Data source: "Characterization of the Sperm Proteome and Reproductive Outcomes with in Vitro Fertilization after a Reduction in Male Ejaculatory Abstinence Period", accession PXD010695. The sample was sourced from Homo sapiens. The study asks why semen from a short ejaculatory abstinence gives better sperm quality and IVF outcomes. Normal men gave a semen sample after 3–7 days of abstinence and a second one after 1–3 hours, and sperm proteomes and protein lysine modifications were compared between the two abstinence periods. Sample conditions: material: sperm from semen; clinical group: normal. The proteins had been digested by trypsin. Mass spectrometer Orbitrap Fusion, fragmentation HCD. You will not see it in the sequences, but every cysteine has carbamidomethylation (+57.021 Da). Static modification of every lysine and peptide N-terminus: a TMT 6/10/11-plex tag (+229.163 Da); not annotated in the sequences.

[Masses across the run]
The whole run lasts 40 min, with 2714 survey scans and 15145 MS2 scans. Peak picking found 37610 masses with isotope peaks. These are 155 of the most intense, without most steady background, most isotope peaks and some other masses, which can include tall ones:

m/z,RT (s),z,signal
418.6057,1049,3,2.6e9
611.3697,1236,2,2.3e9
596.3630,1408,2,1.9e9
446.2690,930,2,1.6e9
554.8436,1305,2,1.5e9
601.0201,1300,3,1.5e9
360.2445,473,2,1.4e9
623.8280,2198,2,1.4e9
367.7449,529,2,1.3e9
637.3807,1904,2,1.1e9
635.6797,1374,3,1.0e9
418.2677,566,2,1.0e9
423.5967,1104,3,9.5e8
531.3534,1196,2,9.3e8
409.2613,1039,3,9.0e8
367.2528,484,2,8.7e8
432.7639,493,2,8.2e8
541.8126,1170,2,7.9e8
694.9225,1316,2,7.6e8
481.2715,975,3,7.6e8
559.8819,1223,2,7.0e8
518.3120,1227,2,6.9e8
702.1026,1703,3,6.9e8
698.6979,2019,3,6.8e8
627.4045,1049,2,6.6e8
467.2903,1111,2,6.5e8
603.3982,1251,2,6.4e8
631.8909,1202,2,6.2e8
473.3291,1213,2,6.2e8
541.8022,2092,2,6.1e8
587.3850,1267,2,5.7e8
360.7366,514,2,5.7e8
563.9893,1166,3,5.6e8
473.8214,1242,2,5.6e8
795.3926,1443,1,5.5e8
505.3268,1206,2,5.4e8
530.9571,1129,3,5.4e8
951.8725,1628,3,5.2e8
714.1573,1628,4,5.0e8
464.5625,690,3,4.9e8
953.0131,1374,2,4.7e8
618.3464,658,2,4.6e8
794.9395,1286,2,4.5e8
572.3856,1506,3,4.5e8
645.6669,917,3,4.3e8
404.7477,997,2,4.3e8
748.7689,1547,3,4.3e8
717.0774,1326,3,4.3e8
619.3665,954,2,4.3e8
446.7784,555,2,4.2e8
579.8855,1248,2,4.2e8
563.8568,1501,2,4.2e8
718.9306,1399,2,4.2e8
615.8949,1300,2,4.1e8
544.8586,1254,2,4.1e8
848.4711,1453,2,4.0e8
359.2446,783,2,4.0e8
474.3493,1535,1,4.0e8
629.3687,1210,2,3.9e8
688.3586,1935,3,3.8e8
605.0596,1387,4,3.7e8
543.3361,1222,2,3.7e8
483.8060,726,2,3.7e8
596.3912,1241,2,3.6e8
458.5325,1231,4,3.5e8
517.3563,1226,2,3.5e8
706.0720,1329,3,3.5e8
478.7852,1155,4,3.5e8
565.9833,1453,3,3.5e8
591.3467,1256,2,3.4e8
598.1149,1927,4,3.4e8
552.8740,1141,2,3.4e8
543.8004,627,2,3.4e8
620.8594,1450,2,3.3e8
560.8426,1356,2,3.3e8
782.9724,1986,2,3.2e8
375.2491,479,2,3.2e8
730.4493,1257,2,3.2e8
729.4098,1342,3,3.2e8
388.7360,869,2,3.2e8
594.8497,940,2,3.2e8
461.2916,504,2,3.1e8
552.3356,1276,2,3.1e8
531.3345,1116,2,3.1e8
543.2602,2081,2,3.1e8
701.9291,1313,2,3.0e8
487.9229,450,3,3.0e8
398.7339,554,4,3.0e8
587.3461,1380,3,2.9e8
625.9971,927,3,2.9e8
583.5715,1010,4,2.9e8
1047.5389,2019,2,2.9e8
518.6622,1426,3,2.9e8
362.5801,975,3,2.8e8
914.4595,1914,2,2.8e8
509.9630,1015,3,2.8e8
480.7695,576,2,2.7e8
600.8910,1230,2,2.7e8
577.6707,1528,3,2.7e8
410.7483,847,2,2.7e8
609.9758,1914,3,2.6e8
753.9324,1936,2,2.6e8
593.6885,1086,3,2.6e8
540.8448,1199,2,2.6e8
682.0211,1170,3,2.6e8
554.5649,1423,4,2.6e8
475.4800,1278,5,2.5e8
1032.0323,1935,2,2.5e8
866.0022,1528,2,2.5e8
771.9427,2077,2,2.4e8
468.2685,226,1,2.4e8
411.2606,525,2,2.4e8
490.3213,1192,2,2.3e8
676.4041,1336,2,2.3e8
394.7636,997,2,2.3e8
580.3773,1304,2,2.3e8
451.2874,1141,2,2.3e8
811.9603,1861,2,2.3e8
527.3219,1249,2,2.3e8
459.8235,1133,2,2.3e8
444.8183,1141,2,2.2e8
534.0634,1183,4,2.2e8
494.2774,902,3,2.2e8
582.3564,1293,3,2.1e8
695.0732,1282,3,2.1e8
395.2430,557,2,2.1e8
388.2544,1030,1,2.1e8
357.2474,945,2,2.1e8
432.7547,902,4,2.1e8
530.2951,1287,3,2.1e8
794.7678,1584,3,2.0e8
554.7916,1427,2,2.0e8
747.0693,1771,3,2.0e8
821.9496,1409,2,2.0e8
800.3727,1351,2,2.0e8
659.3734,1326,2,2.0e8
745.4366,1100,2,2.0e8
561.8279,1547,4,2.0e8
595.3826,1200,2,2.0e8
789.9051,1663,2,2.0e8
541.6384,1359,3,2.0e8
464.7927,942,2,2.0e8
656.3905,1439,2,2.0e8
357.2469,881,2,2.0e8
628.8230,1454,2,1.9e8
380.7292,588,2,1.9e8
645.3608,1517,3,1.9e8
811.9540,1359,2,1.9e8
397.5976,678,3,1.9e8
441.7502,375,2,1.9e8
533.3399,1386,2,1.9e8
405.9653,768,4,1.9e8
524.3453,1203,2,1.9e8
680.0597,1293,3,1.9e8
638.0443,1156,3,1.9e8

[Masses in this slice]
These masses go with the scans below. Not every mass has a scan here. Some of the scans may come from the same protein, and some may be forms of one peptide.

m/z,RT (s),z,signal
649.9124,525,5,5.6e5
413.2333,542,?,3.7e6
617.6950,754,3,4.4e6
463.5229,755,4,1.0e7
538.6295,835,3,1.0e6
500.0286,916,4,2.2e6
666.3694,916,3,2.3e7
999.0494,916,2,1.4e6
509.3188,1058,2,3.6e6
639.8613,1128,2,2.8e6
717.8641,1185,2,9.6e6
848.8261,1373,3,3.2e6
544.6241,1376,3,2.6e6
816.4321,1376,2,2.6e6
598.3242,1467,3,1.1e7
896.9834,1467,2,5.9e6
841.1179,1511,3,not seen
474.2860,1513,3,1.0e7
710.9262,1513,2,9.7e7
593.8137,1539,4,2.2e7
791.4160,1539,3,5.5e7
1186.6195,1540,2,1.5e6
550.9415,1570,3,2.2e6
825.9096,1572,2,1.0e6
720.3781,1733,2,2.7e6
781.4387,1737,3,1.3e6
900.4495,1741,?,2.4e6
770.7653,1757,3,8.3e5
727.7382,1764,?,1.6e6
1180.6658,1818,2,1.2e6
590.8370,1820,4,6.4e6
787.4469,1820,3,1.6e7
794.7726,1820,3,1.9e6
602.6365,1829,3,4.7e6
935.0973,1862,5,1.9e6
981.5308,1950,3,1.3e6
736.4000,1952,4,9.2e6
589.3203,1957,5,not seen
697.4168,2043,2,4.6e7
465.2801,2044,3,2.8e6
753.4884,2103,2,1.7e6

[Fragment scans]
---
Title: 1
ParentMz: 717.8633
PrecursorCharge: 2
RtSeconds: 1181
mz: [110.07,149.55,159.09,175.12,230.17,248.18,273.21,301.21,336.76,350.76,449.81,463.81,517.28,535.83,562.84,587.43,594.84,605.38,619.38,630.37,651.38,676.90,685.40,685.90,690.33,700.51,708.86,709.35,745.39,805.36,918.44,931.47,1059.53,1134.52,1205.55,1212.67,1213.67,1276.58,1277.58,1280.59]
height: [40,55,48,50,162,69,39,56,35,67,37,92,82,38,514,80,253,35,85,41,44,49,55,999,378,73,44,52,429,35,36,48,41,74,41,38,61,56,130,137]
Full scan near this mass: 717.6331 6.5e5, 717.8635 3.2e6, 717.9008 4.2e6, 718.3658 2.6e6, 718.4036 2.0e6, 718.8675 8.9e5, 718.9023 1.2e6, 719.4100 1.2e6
Fragment matches: 159.09 W immonium | 175.12 y1 | 230.17 tag ion | 273.21 a1 | 301.21 b1 | 517.28 b3 | 630.37 b4 | 690.33 y5 | 708.86 p-H2O 2+ | 709.35 p-NH3 2+ | 745.39 b5 | 805.36 y6 | 918.44 y7 | 931.47 b6 | 1059.53 b7 | 1134.52 y9
Call: ASEIDWQNSR
Reliability: confident, 99%
Close rivals: none
Source protein: Sperm axonemal maintenance protein CFAP97D1 (CFAP97D1, B2RV13)

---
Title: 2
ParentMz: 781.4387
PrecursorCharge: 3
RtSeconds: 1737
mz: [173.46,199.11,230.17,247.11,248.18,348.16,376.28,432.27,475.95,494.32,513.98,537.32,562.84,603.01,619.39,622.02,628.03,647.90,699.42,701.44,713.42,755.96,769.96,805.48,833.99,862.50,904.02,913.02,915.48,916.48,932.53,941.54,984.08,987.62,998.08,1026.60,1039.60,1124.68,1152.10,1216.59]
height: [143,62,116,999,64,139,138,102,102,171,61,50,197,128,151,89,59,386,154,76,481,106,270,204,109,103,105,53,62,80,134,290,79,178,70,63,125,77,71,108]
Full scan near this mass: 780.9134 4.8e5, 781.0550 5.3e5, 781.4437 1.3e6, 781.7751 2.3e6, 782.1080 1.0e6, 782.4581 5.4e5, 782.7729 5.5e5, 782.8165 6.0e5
Fragment matches: 199.11 int TP | 230.17 tag ion | 247.11 y2 | 348.16 y3 | 494.32 b5 2+ | 562.84 b6 2+ | 619.39 b7 2+ | 647.90 b8 2+ | 713.42 b9 2+ | 769.96 b10 2+ | 805.48 b11 2+ | 833.99 b12 2+ | 862.50 b13 2+ | 904.02 b14-H2O 2+ | 913.02 b14 2+ | 932.53 b15-H2O 2+ | 941.54 b15 2+ | 987.62 b5 | 998.08 b16 2+ | 1039.60 b17-H2O 2+ | 1124.68 b6
Call: KTLADHLGMIAGGTGITPM
Reliability: confident, 99%
Close rivals: none
Source protein: NADH-cytochrome b5 reductase 2 (CYB5R2, Q6BCY4)

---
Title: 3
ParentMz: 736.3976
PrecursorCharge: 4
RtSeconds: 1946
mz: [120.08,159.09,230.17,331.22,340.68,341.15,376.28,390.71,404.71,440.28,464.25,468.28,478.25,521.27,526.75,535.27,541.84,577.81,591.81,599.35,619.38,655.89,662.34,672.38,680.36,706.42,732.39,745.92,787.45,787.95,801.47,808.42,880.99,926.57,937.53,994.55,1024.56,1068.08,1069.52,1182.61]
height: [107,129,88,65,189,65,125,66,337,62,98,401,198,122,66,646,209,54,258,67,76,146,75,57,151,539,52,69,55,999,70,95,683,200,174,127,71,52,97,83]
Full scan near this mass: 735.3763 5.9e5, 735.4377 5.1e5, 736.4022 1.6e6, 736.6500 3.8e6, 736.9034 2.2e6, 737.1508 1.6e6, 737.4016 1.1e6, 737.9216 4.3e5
Fragment matches: 120.08 F immonium | 159.09 W immonium | 230.17 tag ion | 331.22 b1 | 340.68 b4 2+ | 341.15 int PDQ | 376.28 y1 | 404.71 b5 2+ | 440.28 a2 | 468.28 b2 | 478.25 b6 2+ | 526.75 b7-NH3 2+ | 535.27 b7 2+ | 541.84 y7 2+ | 591.81 b8 2+ | 599.35 y8 2+ | 619.38 y3 | 655.89 y9 2+ | 680.36 b4 | 706.42 y10 2+ | 787.95 y11 2+ | 808.42 b5 | 880.99 y12 2+ | 926.57 y6 | 937.53 y13 2+ | 994.55 y14 2+ | 1068.08 y15 2+ | 1069.52 b7 | 1182.61 b8
Call: THPDQFNLWYTLDRPPIGWK
Reliability: confident, 99%
Close rivals: none
Source protein: NADH-cytochrome b5 reductase 2 (CYB5R2, Q6BCY4)

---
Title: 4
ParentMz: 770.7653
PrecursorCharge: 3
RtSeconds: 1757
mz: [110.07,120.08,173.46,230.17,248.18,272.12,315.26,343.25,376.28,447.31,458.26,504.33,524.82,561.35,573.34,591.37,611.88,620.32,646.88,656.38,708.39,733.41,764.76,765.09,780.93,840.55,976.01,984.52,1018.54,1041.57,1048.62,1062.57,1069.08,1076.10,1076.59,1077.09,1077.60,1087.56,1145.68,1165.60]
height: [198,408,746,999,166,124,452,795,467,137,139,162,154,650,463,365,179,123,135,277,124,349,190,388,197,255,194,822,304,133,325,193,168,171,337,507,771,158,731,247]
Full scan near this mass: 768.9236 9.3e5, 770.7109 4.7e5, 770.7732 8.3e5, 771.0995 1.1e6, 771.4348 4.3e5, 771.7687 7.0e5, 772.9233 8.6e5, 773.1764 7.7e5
Fragment matches: none made
Call: no confident match

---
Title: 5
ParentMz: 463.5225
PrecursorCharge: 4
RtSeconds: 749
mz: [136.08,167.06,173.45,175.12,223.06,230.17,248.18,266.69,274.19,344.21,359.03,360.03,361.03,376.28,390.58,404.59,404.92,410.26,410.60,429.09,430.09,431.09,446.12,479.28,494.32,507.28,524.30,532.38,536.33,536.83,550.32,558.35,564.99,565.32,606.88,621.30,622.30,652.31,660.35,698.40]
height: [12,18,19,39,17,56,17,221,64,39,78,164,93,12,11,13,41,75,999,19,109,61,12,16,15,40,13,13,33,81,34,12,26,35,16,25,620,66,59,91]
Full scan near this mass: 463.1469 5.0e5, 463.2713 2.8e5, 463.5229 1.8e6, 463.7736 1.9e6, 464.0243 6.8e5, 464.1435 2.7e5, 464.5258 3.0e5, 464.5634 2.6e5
Fragment matches: 136.08 Y immonium | 175.12 y1 | 230.17 tag ion | 266.69 y2 2+ | 344.21 b1 | 410.60 y6 3+ | 479.28 a2 | 494.32 y4-NH3 2+ | 507.28 b2 | 532.38 y2 | 558.35 y5-NH3 2+ | 606.88 y6-NH3 2+ | 622.30 b3 | 660.35 b7 2+ | 698.40 int DPQK
Call: NYDPQKDKR
Reliability: probable, 90%
Close rivals: none
Source protein: Large ribosomal subunit protein uL1 (RPL10A, P62906)

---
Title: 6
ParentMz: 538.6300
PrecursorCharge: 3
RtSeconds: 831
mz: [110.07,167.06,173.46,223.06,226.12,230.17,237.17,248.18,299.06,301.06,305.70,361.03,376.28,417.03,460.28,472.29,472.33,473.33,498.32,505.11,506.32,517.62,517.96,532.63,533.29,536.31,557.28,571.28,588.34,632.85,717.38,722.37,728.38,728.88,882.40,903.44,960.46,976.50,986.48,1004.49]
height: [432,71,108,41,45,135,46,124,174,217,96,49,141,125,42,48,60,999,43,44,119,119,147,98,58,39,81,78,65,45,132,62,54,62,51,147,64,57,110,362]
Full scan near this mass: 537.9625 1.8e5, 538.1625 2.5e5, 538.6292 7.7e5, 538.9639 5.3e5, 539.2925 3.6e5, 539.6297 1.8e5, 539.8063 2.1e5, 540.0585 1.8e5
Fragment matches: 110.07 H immonium | 230.17 tag ion | 237.17 y2 2+ | 305.70 y3 2+ | 376.28 y1 | 460.28 b2 | 473.33 y2 | 532.63 p-H2O 3+ | 571.28 b8 2+ | 588.34 b3 | 717.38 b4 | 903.44 b6 | 976.50 a7 | 986.48 b7-H2O | 1004.49 b7
Call: VMQEQ(deam)GTHPK
Reliability: probable, 95%
Close rivals: none
Source protein: Myosin-9 (MYH9, P35579)

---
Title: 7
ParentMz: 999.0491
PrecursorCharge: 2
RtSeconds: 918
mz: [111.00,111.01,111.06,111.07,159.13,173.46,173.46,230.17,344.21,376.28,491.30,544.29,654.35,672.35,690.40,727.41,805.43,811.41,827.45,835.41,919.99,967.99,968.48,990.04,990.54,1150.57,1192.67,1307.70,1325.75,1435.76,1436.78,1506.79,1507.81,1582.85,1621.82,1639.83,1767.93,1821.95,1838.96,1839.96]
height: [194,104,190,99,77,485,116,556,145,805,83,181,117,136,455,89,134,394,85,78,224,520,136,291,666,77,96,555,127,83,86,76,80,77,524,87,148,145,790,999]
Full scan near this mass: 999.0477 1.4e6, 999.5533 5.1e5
Fragment matches: 230.17 tag ion | 344.21 b1 | 376.28 y1 | 491.30 y2 | 544.29 b3 | 654.35 b7 2+ | 672.35 b4 | 690.40 y4 | 727.41 y8 2+ | 805.43 y5 | 811.41 b10 2+ | 827.45 y10 2+ | 835.41 b5 | 990.04 p-H2O 2+ | 990.54 p-NH3 2+ | 1192.67 b6 | 1307.70 b7 | 1325.75 y7 | 1435.76 b8 | 1436.78 y8-NH3 | 1506.79 b9 | 1507.81 b9 iso1 | 1582.85 y9 | 1621.82 b10
Call: NAEQYKDQADK
Reliability: confident, 99%
Close rivals: none
Source protein: Myosin-9 (MYH9, P35579)

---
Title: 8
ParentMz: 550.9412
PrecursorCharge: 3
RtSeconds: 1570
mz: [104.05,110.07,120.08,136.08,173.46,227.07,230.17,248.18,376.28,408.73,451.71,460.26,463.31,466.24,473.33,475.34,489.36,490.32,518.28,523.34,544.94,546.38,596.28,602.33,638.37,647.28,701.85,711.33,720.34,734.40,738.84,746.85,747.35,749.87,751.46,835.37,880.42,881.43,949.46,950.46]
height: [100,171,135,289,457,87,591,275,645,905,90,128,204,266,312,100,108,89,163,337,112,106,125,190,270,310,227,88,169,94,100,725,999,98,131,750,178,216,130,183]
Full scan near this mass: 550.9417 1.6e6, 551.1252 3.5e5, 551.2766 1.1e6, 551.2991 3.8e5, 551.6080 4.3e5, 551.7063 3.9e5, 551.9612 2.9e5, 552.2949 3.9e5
Fragment matches: none made
Call: no reliable match

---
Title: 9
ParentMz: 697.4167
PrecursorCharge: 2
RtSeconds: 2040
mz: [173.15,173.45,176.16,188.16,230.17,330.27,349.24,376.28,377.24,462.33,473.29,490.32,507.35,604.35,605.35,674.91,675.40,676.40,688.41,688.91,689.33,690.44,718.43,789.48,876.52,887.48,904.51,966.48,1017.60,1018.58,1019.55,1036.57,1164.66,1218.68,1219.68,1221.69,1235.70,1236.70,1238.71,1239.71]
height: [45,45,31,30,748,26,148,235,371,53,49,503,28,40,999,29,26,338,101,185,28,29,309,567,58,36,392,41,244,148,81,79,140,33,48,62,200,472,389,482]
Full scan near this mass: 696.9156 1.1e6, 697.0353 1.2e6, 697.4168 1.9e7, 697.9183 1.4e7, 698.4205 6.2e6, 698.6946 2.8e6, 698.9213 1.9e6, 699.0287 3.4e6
Fragment matches: 230.17 tag ion | 349.24 a1 | 376.28 y1 | 377.24 b1 | 462.33 a2 | 473.29 y2-NH3 | 490.32 b2 | 605.35 b3 | 676.40 y3 | 688.41 p-H2O 2+ | 688.91 p-NH3 2+ | 690.44 a4 | 718.43 b4 | 789.48 y4 | 876.52 a5 | 887.48 y5-NH3 | 904.51 b5 | 1017.60 y6
Call: FLDLWNK
Reliability: confident, 99%
Close rivals: none
Source protein: DCN1-like protein 1 (DCUN1D1, Q96GG9)

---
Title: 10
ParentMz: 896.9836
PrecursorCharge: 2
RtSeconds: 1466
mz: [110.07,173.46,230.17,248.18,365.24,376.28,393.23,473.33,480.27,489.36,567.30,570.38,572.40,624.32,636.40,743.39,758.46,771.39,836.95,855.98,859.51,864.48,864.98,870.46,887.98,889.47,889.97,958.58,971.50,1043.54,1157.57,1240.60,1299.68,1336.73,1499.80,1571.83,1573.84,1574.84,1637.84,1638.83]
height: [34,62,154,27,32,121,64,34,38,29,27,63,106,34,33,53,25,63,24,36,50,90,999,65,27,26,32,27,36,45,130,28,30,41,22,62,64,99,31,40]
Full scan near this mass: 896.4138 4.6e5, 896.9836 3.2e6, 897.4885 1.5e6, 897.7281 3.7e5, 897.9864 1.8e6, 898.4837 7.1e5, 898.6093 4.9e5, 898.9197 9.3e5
Fragment matches: 230.17 tag ion | 365.24 a1 | 376.28 y1 | 393.23 b1 | 480.27 b2 | 489.36 y2 | 567.30 b3 | 572.40 y3-CH4SO | 624.32 b4 | 636.40 y3 | 743.39 a5 | 758.46 y5-CH4SO | 771.39 b5 | 859.51 y6-CH4SO | 864.98 p-CH4SO 2+ | 870.46 b6 | 887.98 p-H2O 2+ | 958.58 y7-CH4SO | 971.50 b7 | 1157.57 b9 | 1240.60 b10-CH4SO | 1336.73 y11-CH4SO
Call: YSSGFVTADM(ox)IK
Reliability: confident, 99%
Close rivals: none
Source protein: NADH-cytochrome b5 reductase 2 (CYB5R2, Q6BCY4)

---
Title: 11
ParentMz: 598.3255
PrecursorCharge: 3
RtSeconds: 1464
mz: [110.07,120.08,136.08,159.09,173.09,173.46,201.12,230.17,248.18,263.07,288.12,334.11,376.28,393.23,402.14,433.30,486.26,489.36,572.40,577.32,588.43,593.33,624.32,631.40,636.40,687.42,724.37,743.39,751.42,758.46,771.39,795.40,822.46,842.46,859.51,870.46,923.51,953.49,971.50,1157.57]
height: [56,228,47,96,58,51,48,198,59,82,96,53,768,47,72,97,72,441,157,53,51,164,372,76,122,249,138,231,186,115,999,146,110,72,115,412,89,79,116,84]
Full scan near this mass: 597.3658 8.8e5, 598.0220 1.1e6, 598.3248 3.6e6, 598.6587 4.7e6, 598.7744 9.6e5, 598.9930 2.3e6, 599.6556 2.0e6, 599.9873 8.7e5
The same neutral mass as scan 10, at another charge and at about the same time. Recurring here: that scan's b4, b5, b6, b7, b9, y1, y2 and y3.
Fragment matches: 120.08 F immonium | 136.08 Y immonium | 173.09 int TA | 201.12 int VT | 230.17 tag ion | 263.07 int DM(ox) | 288.12 int TAD | 334.11 int ADM(ox) | 376.28 y1 | 393.23 b1 | 489.36 y2 | 572.40 y3-CH4SO | 624.32 b4 | 636.40 y3 | 687.42 y4-CH4SO | 743.39 a5 | 751.42 y4 | 758.46 y5-CH4SO | 771.39 b5 | 822.46 y5 | 842.46 a6 | 859.51 y6-CH4SO | 870.46 b6 | 923.51 y6 | 953.49 b7-H2O | 971.50 b7 | 1157.57 b9
Call: YSSGFVTADM(ox)IK
Reliability: confident, 99%
Close rivals: none
Source protein: NADH-cytochrome b5 reductase 2 (CYB5R2, Q6BCY4)

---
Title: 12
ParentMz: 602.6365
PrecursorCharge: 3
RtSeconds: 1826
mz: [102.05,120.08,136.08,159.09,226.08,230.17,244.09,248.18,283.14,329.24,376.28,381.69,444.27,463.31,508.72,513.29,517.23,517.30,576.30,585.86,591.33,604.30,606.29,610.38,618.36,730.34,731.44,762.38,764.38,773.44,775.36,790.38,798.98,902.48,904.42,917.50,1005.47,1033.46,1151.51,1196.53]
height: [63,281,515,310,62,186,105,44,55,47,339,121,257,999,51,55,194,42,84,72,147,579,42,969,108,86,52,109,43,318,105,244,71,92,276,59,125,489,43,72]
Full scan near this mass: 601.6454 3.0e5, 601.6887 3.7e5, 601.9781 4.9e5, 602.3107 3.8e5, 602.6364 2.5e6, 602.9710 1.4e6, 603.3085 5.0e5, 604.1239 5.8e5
Fragment matches: 102.05 E immonium | 120.08 F immonium | 136.08 Y immonium | 159.09 W immonium | 226.08 int NE-H2O | 230.17 tag ion | 244.09 int NE | 329.24 b1 | 376.28 y1 | 444.27 b2 | 463.31 y2 | 576.30 a3 | 604.30 b3 | 610.38 y3 | 762.38 a4 | 773.44 y4 | 790.38 b4 | 902.48 y5 | 904.42 b5 | 1005.47 a6 | 1033.46 b6 | 1196.53 b7
Call: VDCWNEYFSK
Reliability: confident, 99%
Close rivals: none
Source protein: Sperm axonemal maintenance protein CFAP97D1 (CFAP97D1, B2RV13)

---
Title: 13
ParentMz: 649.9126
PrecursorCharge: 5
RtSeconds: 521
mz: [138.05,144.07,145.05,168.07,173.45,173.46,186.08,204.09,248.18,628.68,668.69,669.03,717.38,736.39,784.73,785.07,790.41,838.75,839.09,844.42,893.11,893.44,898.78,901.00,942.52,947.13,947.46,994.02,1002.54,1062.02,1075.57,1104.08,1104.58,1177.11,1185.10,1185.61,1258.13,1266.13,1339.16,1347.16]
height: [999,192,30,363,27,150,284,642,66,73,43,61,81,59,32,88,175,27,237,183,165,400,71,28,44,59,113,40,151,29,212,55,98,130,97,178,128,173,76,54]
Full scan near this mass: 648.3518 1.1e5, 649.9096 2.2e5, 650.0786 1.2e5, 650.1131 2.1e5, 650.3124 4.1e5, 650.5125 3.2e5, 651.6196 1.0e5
Fragment matches: none made
Call: no reliable match

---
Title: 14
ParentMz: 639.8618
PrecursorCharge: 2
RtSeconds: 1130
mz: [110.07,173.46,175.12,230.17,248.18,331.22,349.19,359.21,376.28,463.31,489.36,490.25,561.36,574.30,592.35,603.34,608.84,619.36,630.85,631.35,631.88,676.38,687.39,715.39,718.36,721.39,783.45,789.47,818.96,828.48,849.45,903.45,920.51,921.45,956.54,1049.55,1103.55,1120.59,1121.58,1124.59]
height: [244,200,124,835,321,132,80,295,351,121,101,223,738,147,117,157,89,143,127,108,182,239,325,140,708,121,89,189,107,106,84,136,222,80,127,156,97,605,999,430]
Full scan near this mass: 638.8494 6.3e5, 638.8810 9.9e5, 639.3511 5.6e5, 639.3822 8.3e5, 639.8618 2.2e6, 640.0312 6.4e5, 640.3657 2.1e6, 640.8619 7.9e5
Fragment matches: 230.17 tag ion | 376.28 y1 | 490.25 b2 | 561.36 y3 | 603.34 b3 | 630.85 p-H2O 2+ | 631.35 p-NH3 2+ | 676.38 y4 | 718.36 b4 | 789.47 y5 | 903.45 b6
Call: MELDGQK
Reliability: possible, 40%
Close rivals: MEIDGQK [possible, 40%]; EMLDGQK [unlikely, 5%]
Source protein: SWI/SNF-related matrix-associated actin-dependent regulator of chromatin subfamily B member 1 (SMARCB1, Q12824) (or a close relative)

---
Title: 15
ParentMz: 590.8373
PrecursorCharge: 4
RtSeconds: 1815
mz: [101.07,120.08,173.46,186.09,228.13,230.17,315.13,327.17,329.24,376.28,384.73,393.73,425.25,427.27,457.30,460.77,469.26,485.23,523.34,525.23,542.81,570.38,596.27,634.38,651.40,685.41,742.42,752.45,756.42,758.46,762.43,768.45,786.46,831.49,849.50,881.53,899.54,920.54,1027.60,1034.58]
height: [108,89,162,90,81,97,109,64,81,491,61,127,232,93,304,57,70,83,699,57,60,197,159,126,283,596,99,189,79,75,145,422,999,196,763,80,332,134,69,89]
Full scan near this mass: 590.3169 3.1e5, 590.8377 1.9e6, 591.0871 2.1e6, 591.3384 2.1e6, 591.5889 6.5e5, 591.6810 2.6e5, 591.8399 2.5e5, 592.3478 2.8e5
Fragment matches: 101.07 Q immonium | 120.08 F immonium | 186.09 int QG | 228.13 int LN | 230.17 tag ion | 315.13 int QGE | 327.17 int PTQ | 329.24 b1 | 376.28 y1 | 425.25 y5 2+ | 457.30 b2 | 460.77 y6 2+ | 523.34 y2 | 570.38 b3 | 634.38 y3-NH3 | 651.40 y3 | 685.41 b4 | 752.45 y4 | 758.46 a5 | 768.45 b5-H2O | 786.46 b5 | 831.49 y5-H2O | 849.50 y5 | 881.53 b6-H2O | 899.54 b6 | 920.54 y6 | 1027.60 b7 | 1034.58 y7
Call: VQLDTIQGELNAPTQFK
Reliability: confident, 99%
Close rivals: none
Source protein: Nucleoporin p54 (NUP54, Q7Z3B4)

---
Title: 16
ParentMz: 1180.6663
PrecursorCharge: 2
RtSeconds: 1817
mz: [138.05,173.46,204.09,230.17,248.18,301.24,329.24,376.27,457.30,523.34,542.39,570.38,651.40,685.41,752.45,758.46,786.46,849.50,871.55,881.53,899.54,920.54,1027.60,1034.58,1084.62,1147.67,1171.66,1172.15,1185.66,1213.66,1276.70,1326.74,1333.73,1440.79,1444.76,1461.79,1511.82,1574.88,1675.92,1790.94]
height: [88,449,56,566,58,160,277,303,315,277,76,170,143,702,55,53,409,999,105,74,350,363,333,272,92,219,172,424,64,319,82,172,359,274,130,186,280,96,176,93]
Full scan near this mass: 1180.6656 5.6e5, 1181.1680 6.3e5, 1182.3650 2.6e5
The same neutral mass as scan 15, at another charge and at about the same time. The peaks in common include scan 15's b7, y1, y2, y3, y4, y5, y6 and y7.
Fragment matches: 230.17 tag ion | 301.24 a1 | 329.24 b1 | 376.27 y1 | 457.30 b2 | 523.34 y2 | 542.39 a3 | 570.38 b3 | 651.40 y3 | 685.41 b4 | 752.45 y4 | 758.46 a5 | 786.46 b5 | 849.50 y5 | 871.55 a6 | 881.53 b6-H2O | 899.54 b6 | 920.54 y6 | 1027.60 b7 | 1034.58 y7 | 1084.62 b8 | 1147.67 y8 | 1171.66 p-H2O 2+ | 1172.15 p-NH3 2+ | 1185.66 a9 | 1213.66 b9 | 1276.70 y9 | 1326.74 b10 | 1333.73 y10 | 1440.79 b11 | 1444.76 y11-NH3 | 1461.79 y11 | 1511.82 b12 | 1574.88 y12 | 1675.92 y13 | 1790.94 y14
Call: VQLDTIQGELNAPTQFK
Reliability: confident, 99%
Close rivals: none
Source protein: Nucleoporin p54 (NUP54, Q7Z3B4)

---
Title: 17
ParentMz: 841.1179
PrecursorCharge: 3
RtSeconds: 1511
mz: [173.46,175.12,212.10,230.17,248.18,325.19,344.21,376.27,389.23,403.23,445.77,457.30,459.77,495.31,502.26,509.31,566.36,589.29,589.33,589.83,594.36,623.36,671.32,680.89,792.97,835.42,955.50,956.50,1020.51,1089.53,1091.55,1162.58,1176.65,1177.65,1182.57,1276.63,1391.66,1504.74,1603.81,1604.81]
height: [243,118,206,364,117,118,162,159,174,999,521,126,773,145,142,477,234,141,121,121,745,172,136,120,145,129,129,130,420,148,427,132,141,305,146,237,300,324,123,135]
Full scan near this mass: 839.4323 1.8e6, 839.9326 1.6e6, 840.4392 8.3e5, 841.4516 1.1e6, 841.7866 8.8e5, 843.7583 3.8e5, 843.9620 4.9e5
Fragment matches: 175.12 y1 | 212.10 int PN | 230.17 tag ion | 325.19 int PNI | 403.23 b6 2+ | 457.30 b3 | 459.77 b7 2+ | 502.26 y4 | 509.31 b8 2+ | 566.36 a4 | 589.29 y5 | 594.36 b4 | 623.36 b10 2+ | 955.50 y18-H2O 2+ | 1020.51 y9 | 1091.55 y10 | 1162.58 y11 | 1276.63 y12 | 1391.66 y13 | 1504.74 y14 | 1603.81 y15 | 1604.81 y15 iso1
Call: VAGHPNIVIN(deam)NAAGNFISPTER
Reliability: confident, 99%
Close rivals: none
Source protein: 2,4-dienoyl-CoA reductase [(3E)-enoyl-CoA-producing], mitochondrial (DECR1, Q16698)

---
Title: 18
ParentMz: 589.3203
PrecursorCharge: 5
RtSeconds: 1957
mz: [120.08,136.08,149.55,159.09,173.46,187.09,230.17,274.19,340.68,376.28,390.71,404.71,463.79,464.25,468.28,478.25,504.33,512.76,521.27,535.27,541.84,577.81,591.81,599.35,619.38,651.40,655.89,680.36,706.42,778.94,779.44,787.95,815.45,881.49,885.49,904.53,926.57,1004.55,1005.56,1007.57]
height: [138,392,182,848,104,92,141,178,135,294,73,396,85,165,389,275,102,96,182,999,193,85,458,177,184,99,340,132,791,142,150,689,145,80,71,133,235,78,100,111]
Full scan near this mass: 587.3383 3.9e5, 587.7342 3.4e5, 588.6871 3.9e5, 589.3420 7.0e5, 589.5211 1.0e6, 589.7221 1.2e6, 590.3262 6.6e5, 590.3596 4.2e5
Same neutral mass as scan 3, at another charge and at about the same time. Shared peaks include that scan's y1, y3, y6, y7 2+, y8 2+, y9 2+, y10 2+ and y11 2+.
Fragment matches: 120.08 F immonium | 136.08 Y immonium | 159.09 W immonium | 230.17 tag ion | 340.68 b4 2+ | 376.28 y1 | 404.71 b5 2+ | 463.79 y6 2+ | 468.28 b2 | 478.25 b6 2+ | 535.27 b7 2+ | 541.84 y7 2+ | 591.81 b8 2+ | 599.35 y8 2+ | 619.38 y3 | 655.89 y9 2+ | 680.36 b4 | 706.42 y10 2+ | 778.94 y11-H2O 2+ | 779.44 y11-H2O 2+ iso1 | 787.95 y11 2+ | 926.57 y6
Call: THPDQFNLWYTLDRPPIGWK
Reliability: confident, 99%
Close rivals: none
Source protein: NADH-cytochrome b5 reductase 2 (CYB5R2, Q6BCY4)

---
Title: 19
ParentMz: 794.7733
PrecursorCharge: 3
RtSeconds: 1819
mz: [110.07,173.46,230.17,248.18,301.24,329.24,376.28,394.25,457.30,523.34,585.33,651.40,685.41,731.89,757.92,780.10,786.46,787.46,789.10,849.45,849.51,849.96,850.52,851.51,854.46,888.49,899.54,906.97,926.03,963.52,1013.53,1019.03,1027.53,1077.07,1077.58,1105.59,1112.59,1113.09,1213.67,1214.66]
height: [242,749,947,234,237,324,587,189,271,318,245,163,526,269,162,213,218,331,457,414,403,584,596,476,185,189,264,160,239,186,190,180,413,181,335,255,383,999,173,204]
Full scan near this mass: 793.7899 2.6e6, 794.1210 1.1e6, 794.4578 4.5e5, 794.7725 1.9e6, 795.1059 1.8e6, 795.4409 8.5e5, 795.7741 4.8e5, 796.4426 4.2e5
Fragment matches: none made
Call: no confident match

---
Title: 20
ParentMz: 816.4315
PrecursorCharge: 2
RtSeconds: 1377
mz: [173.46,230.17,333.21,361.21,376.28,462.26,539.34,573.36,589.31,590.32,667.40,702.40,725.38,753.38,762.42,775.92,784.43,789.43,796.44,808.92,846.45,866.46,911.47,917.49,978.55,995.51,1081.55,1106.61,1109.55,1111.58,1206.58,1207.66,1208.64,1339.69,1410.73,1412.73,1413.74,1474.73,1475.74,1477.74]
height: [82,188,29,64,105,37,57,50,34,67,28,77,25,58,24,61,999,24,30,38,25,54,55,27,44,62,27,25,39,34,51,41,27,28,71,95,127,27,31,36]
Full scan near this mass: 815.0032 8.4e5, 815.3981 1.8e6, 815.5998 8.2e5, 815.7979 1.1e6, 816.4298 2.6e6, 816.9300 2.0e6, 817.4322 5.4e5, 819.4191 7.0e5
Fragment matches: 230.17 tag ion | 333.21 a1 | 361.21 b1 | 376.28 y1 | 462.26 b2 | 573.36 y3-CH4SO | 590.32 b3 | 702.40 y4-CH4SO | 725.38 a4 | 753.38 b4 | 784.43 p-CH4SO 2+ | 866.46 b5 | 978.55 y6-CH4SO | 995.51 b6 | 1081.55 a7 | 1106.61 y7-CH4SO | 1109.55 b7
Call: MTQYLENM(ox)K
Reliability: confident, 99%
Close rivals: none
Source protein: NADH-cytochrome b5 reductase 2 (CYB5R2, Q6BCY4)

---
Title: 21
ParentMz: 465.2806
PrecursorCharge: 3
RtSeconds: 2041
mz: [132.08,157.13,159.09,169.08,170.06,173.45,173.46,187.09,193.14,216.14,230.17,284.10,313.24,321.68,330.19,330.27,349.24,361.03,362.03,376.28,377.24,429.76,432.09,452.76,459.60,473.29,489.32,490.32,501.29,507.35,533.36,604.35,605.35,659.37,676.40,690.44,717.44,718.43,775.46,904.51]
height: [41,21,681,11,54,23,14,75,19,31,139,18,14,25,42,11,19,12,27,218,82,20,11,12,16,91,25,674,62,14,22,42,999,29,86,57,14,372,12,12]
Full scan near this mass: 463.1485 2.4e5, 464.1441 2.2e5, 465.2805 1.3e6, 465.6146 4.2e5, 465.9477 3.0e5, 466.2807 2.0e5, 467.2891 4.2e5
Same neutral mass as scan 9, at another charge and at about the same time. Shared peaks include that scan's b1, b2, b3, b4, b5, y1 and y3.
Fragment matches: 159.09 W immonium | 230.17 tag ion | 330.19 y3-NH3 2+ | 349.24 a1 | 376.28 y1 | 377.24 b1 | 452.76 y5 2+ | 459.60 p-NH3 3+ | 473.29 y2-NH3 | 490.32 b2 | 605.35 b3 | 659.37 y3-NH3 | 676.40 y3 | 690.44 a4 | 718.43 b4 | 904.51 b5
Call: FLDLWNK
Reliability: confident, 99%
Close rivals: none
Source protein: DCN1-like protein 1 (DCUN1D1, Q96GG9)

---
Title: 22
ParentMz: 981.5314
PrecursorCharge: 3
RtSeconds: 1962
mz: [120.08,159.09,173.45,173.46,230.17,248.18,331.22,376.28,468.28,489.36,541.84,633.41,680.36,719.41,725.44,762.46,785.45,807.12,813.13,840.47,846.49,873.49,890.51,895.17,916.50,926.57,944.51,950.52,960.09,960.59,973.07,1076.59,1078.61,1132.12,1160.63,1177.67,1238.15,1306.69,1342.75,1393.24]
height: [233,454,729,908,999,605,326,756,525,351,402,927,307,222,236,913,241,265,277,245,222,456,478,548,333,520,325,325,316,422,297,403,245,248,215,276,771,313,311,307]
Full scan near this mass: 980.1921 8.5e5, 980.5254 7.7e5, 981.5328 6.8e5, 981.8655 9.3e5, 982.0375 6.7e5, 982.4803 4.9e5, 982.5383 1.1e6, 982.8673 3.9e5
Same neutral mass as scan 18, at another charge and at about the same time. Recurring here: scan 18's b2, b4, y1, y6 and y7 2+.
Fragment matches: 120.08 F immonium | 159.09 W immonium | 230.17 tag ion | 331.22 b1 | 376.28 y1 | 468.28 b2 | 541.84 y7 2+ | 680.36 b4 | 926.57 y6 | 1132.12 y16 2+ | 1238.15 y18 2+ | 1306.69 y19 2+
Call: THPDQFNLWYTLDRPPIGWK
Reliability: probable, 90%
Close rivals: none
Source protein: NADH-cytochrome b5 reductase 2 (CYB5R2, Q6BCY4)

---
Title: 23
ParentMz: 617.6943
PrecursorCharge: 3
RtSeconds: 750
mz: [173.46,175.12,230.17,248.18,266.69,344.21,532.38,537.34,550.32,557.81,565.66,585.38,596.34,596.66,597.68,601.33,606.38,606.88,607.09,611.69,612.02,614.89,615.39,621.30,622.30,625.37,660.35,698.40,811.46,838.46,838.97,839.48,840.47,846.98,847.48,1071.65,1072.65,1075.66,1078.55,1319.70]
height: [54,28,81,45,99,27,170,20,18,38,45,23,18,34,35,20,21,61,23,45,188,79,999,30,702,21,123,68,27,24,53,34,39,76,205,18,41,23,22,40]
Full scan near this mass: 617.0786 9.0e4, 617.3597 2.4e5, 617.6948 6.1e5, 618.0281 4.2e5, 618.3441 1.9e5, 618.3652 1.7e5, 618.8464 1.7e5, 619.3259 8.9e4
Same neutral mass as scan 5, in a different charge state and at about the same time. Recurring here: that scan's b1, b3, b7 2+, y1, y2 and y2 2+.
Fragment matches: 175.12 y1 | 230.17 tag ion | 266.69 y2 2+ | 344.21 b1 | 532.38 y2 | 606.38 y6-H2O 2+ | 606.88 y6-NH3 2+ | 611.69 p-H2O 3+ | 612.02 p-NH3 3+ | 615.39 y6 2+ | 622.30 b3 | 660.35 b7 2+ | 698.40 int DPQK | 1319.70 b7
Call: NYDPQKDKR
Reliability: probable, 95%
Close rivals: none
Source protein: Large ribosomal subunit protein uL1 (RPL10A, P62906)

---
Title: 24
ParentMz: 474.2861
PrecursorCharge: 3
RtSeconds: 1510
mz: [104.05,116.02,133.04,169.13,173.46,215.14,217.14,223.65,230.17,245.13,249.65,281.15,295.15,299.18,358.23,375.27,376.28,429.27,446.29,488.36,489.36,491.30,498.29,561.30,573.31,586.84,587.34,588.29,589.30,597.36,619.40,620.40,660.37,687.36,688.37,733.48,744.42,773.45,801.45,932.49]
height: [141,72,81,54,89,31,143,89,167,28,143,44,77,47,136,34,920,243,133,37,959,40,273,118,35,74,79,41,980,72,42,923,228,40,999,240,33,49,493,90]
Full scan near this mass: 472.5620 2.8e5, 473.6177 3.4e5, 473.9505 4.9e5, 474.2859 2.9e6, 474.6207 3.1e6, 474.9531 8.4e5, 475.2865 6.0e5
Fragment matches: 104.05 M immonium | 133.04 C(cam) immonium | 217.14 int LM-CO | 230.17 tag ion | 245.13 int LM | 358.23 b1 | 376.28 y1 | 429.27 b2 | 489.36 y2 | 561.30 a3 | 589.30 b3 | 620.40 y3 | 660.37 a4 | 688.37 b4 | 733.48 y4 | 773.45 a5 | 801.45 b5 | 932.49 b6
Call: QACVLMIK
Reliability: confident, 99%
Close rivals: none
Source protein: Myosin-9 (MYH9, P35579)

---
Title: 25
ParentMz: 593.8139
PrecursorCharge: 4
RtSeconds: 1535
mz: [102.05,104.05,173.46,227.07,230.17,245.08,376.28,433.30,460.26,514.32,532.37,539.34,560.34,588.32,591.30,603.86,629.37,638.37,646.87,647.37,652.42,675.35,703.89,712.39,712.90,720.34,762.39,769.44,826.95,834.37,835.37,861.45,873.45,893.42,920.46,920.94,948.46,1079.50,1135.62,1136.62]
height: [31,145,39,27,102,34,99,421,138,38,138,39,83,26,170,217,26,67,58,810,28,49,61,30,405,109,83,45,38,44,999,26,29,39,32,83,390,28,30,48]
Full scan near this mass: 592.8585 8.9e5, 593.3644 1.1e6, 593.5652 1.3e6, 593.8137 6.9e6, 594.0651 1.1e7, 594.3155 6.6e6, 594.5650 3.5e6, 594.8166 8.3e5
Fragment matches: 102.05 E immonium | 104.05 M immonium | 227.07 int ED-H2O | 230.17 tag ion | 245.08 int ED | 376.28 y1 | 433.30 y2 | 460.26 b2 | 532.37 y3 | 560.34 y6 2+ | 588.32 int KDD | 591.30 b3 | 603.86 y7 2+ | 638.37 y8-H2O 2+ | 647.37 y8 2+ | 675.35 int SKDD | 703.89 y9-H2O 2+ | 712.90 y9 2+ | 720.34 b4 | 769.44 y10 2+ | 826.95 y11 2+ | 835.37 b5 | 920.46 a6 | 920.94 b12 2+ | 948.46 b6 | 1079.50 b7
Call: TEMEDLMSSKDDVGK
Reliability: confident, 99%
Close rivals: none
Source protein: Myosin-9 (MYH9, P35579)

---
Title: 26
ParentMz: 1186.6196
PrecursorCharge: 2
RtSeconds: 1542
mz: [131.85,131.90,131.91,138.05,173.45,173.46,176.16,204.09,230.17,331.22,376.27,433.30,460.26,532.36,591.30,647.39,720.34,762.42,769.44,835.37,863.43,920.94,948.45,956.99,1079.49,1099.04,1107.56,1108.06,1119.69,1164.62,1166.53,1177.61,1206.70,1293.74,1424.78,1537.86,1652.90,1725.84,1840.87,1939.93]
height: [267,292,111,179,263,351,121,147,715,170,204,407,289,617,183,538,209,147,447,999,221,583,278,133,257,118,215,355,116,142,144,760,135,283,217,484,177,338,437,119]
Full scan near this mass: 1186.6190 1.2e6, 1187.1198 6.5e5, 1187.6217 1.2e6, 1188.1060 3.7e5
The same neutral mass as scan 25, in a different charge state and at about the same time. Recurring here: scan 25's b5, b6, b7, b12 2+, y1, y2, y3 and y10 2+.
Fragment matches: 230.17 tag ion | 331.22 b1 | 376.27 y1 | 433.30 y2 | 460.26 b2 | 532.36 y3 | 591.30 b3 | 647.39 y4 | 720.34 b4 | 762.42 y5 | 769.44 y10 2+ | 835.37 b5 | 863.43 b11 2+ | 920.94 b12 2+ | 948.45 b6 | 956.99 y13 2+ | 1079.49 b7 | 1166.53 b8 | 1177.61 p-H2O 2+ | 1206.70 y7 | 1293.74 y8 | 1424.78 y9 | 1537.86 y10 | 1652.90 y11 | 1725.84 b11 | 1840.87 b12 | 1939.93 b13
Call: TEMEDLMSSKDDVGK
Reliability: confident, 99%
Close rivals: none
Source protein: Myosin-9 (MYH9, P35579)

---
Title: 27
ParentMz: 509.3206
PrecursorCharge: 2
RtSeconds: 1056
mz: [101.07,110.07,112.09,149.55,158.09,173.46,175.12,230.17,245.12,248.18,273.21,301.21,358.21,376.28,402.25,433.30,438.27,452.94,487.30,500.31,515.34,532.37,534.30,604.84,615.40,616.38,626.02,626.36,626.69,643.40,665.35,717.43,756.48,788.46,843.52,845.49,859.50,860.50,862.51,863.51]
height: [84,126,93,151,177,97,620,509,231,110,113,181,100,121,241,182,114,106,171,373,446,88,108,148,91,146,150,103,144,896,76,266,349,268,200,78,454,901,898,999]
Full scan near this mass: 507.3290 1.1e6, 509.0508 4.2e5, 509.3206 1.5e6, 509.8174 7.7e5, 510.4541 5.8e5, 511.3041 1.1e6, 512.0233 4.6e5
Fragment matches: 101.07 Q immonium | 112.09 R-NH3 immonium | 158.09 y1-NH3 | 175.12 y1 | 230.17 tag ion | 245.12 y2-NH3 | 273.21 a1 | 301.21 b1 | 358.21 y3-NH3 | 402.25 b2 | 500.31 p-H2O 2+ | 515.34 b3 | 615.40 a4 | 616.38 y5 | 643.40 b4 | 717.43 y6 | 756.48 b5 | 843.52 b6
Call: ATLQLSR
Reliability: probable, 90%
Close rivals: none
Source protein: Dipeptidase 1 (DPEP1, P16444)

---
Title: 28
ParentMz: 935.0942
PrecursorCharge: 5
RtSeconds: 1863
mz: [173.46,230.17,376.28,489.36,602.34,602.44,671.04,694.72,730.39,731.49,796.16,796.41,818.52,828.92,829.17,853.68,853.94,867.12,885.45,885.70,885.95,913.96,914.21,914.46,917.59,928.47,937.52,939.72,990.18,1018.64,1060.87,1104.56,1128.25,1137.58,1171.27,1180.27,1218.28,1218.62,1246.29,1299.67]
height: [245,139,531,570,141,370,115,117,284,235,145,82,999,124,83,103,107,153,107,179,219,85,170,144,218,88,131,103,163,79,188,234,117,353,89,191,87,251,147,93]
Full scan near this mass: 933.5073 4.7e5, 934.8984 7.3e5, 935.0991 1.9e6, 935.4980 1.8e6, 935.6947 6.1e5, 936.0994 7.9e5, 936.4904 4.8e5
Fragment matches: 230.17 tag ion | 376.28 y1 | 489.36 y2 | 602.34 b4 | 602.44 y3 | 671.04 b15 3+ | 694.72 b16 3+ | 730.39 b5 | 731.49 y4 | 818.52 y5 | 917.59 y6 | 937.52 b14 2+ | 990.18 b23 3+ | 1018.64 y7 | 1060.87 b25 3+ | 1104.56 b26 3+ | 1137.58 b27 3+ | 1180.27 b28 3+ | 1218.62 b29 3+ | 1299.67 b20 2+
Call: ATAEQISSQTGNKVHAIQCDVRDPDMVQN(deam)TVSELIK
Reliability: likely, 65%
Close rivals: ATAEQISSQTGNKVHAIQCDVRDPDMVQNTVSELIK picked at isotope +1 [unlikely, 20%]; ATAEQISSQTGNKVHAIQCDVRDPDMVQ(deam)NTVSELIK [unlikely, 5%]
Source protein: 2,4-dienoyl-CoA reductase [(3E)-enoyl-CoA-producing], mitochondrial (DECR1, Q16698)

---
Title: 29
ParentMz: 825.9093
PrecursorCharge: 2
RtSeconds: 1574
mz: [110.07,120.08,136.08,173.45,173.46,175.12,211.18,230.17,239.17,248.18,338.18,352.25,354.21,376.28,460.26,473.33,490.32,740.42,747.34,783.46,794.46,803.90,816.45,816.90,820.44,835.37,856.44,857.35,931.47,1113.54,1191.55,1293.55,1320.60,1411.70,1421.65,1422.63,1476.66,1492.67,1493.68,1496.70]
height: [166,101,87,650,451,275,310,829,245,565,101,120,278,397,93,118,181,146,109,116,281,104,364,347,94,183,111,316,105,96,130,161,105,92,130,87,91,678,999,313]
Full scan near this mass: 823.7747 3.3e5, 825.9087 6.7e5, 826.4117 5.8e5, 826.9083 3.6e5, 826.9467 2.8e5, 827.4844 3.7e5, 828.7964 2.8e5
Against scan 26, the neutral mass is about 721.42 Da lighter. Recurring here: that scan's b2 and y1. Shifted by that mass: scan 26's y11 to 931.47 (y6 here).
Fragment matches: 230.17 tag ion | 376.28 y1 | 460.26 b2 | 794.46 y5 | 816.90 p-H2O 2+ | 857.35 b5 | 931.47 y6 | 1191.55 y8 | 1320.60 y9
Call: TEMEDLMSSK, carrying a sodium ion in place of a proton (+21.982 Da) at an undetermined site
Reliability: probable, 90%
Close rivals: none
Source protein: Myosin-9 (MYH9, P35579)

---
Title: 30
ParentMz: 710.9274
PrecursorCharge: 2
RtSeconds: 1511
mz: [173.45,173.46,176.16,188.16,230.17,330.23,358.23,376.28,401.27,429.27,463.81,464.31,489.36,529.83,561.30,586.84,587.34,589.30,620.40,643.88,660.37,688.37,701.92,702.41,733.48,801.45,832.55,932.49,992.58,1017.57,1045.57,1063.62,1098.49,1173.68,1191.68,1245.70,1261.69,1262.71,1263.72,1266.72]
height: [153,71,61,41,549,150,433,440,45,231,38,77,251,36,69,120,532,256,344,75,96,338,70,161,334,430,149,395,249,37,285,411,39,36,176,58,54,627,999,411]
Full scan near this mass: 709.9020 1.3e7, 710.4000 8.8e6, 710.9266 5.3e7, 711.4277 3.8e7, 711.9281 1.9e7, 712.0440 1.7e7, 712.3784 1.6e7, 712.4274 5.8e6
Same neutral mass as scan 24, at another charge and at about the same time. Recurring here: that scan's b3, b4, b5, b6, y1, y2, y3 and y4.
Fragment matches: 230.17 tag ion | 330.23 a1 | 358.23 b1 | 376.28 y1 | 401.27 a2 | 429.27 b2 | 489.36 y2 | 561.30 a3 | 589.30 b3 | 620.40 y3 | 660.37 a4 | 688.37 b4 | 701.92 p-H2O 2+ | 702.41 p-NH3 2+ | 733.48 y4 | 801.45 b5 | 832.55 y5 | 932.49 b6 | 992.58 y6 | 1045.57 b7 | 1063.62 y7
Call: QACVLMIK
Reliability: confident, 99%
Close rivals: none
Source protein: Myosin-9 (MYH9, P35579)

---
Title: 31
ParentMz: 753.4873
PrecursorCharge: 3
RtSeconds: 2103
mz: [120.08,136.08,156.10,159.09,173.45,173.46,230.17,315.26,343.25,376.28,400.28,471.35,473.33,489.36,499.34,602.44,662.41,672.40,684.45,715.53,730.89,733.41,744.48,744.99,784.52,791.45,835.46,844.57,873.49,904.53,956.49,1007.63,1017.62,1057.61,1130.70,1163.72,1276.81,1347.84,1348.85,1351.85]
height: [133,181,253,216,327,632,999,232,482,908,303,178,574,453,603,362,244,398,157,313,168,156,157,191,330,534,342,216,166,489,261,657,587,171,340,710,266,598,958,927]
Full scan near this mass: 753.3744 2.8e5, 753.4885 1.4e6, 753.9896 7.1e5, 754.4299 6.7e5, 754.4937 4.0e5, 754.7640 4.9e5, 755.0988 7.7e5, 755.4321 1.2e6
Fragment matches: none made
Call: unknown

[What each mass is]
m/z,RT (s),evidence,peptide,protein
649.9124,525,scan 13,unassigned,-
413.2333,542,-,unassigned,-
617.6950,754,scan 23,NYDPQKDKR,RPL10A
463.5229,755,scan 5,NYDPQKDKR,RPL10A
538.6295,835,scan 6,VMQEQ(deam)GTHPK,MYH9
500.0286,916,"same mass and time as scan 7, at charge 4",NAEQYKDQADK,MYH9
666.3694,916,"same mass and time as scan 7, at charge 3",NAEQYKDQADK,MYH9
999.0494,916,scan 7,NAEQYKDQADK,MYH9
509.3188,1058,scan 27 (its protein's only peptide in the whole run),ATLQLSR,DPEP1 (rests on one peptide)
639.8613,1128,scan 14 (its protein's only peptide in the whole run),MELDGQK (I or L uncertain),SMARCB1 (or a close relative) (rests on one peptide)
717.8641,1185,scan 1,ASEIDWQNSR,CFAP97D1
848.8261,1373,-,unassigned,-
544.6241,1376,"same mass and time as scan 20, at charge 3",MTQYLENM(ox)K,CYB5R2
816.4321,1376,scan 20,MTQYLENM(ox)K,CYB5R2
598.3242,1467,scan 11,YSSGFVTADM(ox)IK,CYB5R2
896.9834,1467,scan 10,YSSGFVTADM(ox)IK,CYB5R2
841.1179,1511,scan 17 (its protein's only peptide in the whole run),VAGHPNIVIN(deam)NAAGNFISPTER,DECR1 (rests on one peptide)
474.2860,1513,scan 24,QACVLMIK,MYH9
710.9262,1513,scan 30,QACVLMIK,MYH9
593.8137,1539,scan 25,TEMEDLMSSKDDVGK,MYH9
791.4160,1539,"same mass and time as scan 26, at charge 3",TEMEDLMSSKDDVGK,MYH9
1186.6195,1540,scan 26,TEMEDLMSSKDDVGK,MYH9
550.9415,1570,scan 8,unassigned,-
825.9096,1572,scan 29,"TEMEDLMSSK plus a sodium ion in place of a proton (+21.982 Da), site not determined",MYH9
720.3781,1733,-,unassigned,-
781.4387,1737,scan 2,KTLADHLGMIAGGTGITPM,CYB5R2
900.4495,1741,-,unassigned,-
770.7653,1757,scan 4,unassigned,-
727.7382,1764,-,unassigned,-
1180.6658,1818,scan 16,VQLDTIQGELNAPTQFK,NUP54
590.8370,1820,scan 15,VQLDTIQGELNAPTQFK,NUP54
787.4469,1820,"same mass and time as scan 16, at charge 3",VQLDTIQGELNAPTQFK,NUP54
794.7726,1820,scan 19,unassigned,-
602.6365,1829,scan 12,VDCWNEYFSK,CFAP97D1
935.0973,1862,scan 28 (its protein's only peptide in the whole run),ATAEQISSQTGNKVHAIQCDVRDPDMVQN(deam)TVSELIK (modification uncertain),DECR1 (rests on one peptide)
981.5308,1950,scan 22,THPDQFNLWYTLDRPPIGWK,CYB5R2
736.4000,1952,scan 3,THPDQFNLWYTLDRPPIGWK,CYB5R2
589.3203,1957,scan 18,THPDQFNLWYTLDRPPIGWK,CYB5R2
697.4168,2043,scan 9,FLDLWNK,DCUN1D1
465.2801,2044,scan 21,FLDLWNK,DCUN1D1
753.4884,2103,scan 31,unassigned,-

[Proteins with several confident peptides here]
- Scans 1 and 12: 2 peptides of Sperm axonemal maintenance protein CFAP97D1 (CFAP97D1, B2RV13). These scans cover residues 95-104 and 140-149 of its 164 residues.
- Scans 2, 3, 10, 11, 18, 20 and 22: 4 peptides of NADH-cytochrome b5 reductase 2 (CYB5R2, Q6BCY4). These scans cover residues 102-110, 144-162 and 203-234 of its 276 residues.
- Scans 6, 7, 24, 25, 26, 29 and 30: 5 peptides of Myosin-9 (MYH9, P35579). These scans cover residues 546-555, 738-745, 1504-1518 and 1857-1867 of its 1960 residues.
- Scans 17 and 28: 2 peptides of 2,4-dienoyl-CoA reductase [(3E)-enoyl-CoA-producing], mitochondrial (DECR1, Q16698). These scans cover residues 98-155 of its 335 residues.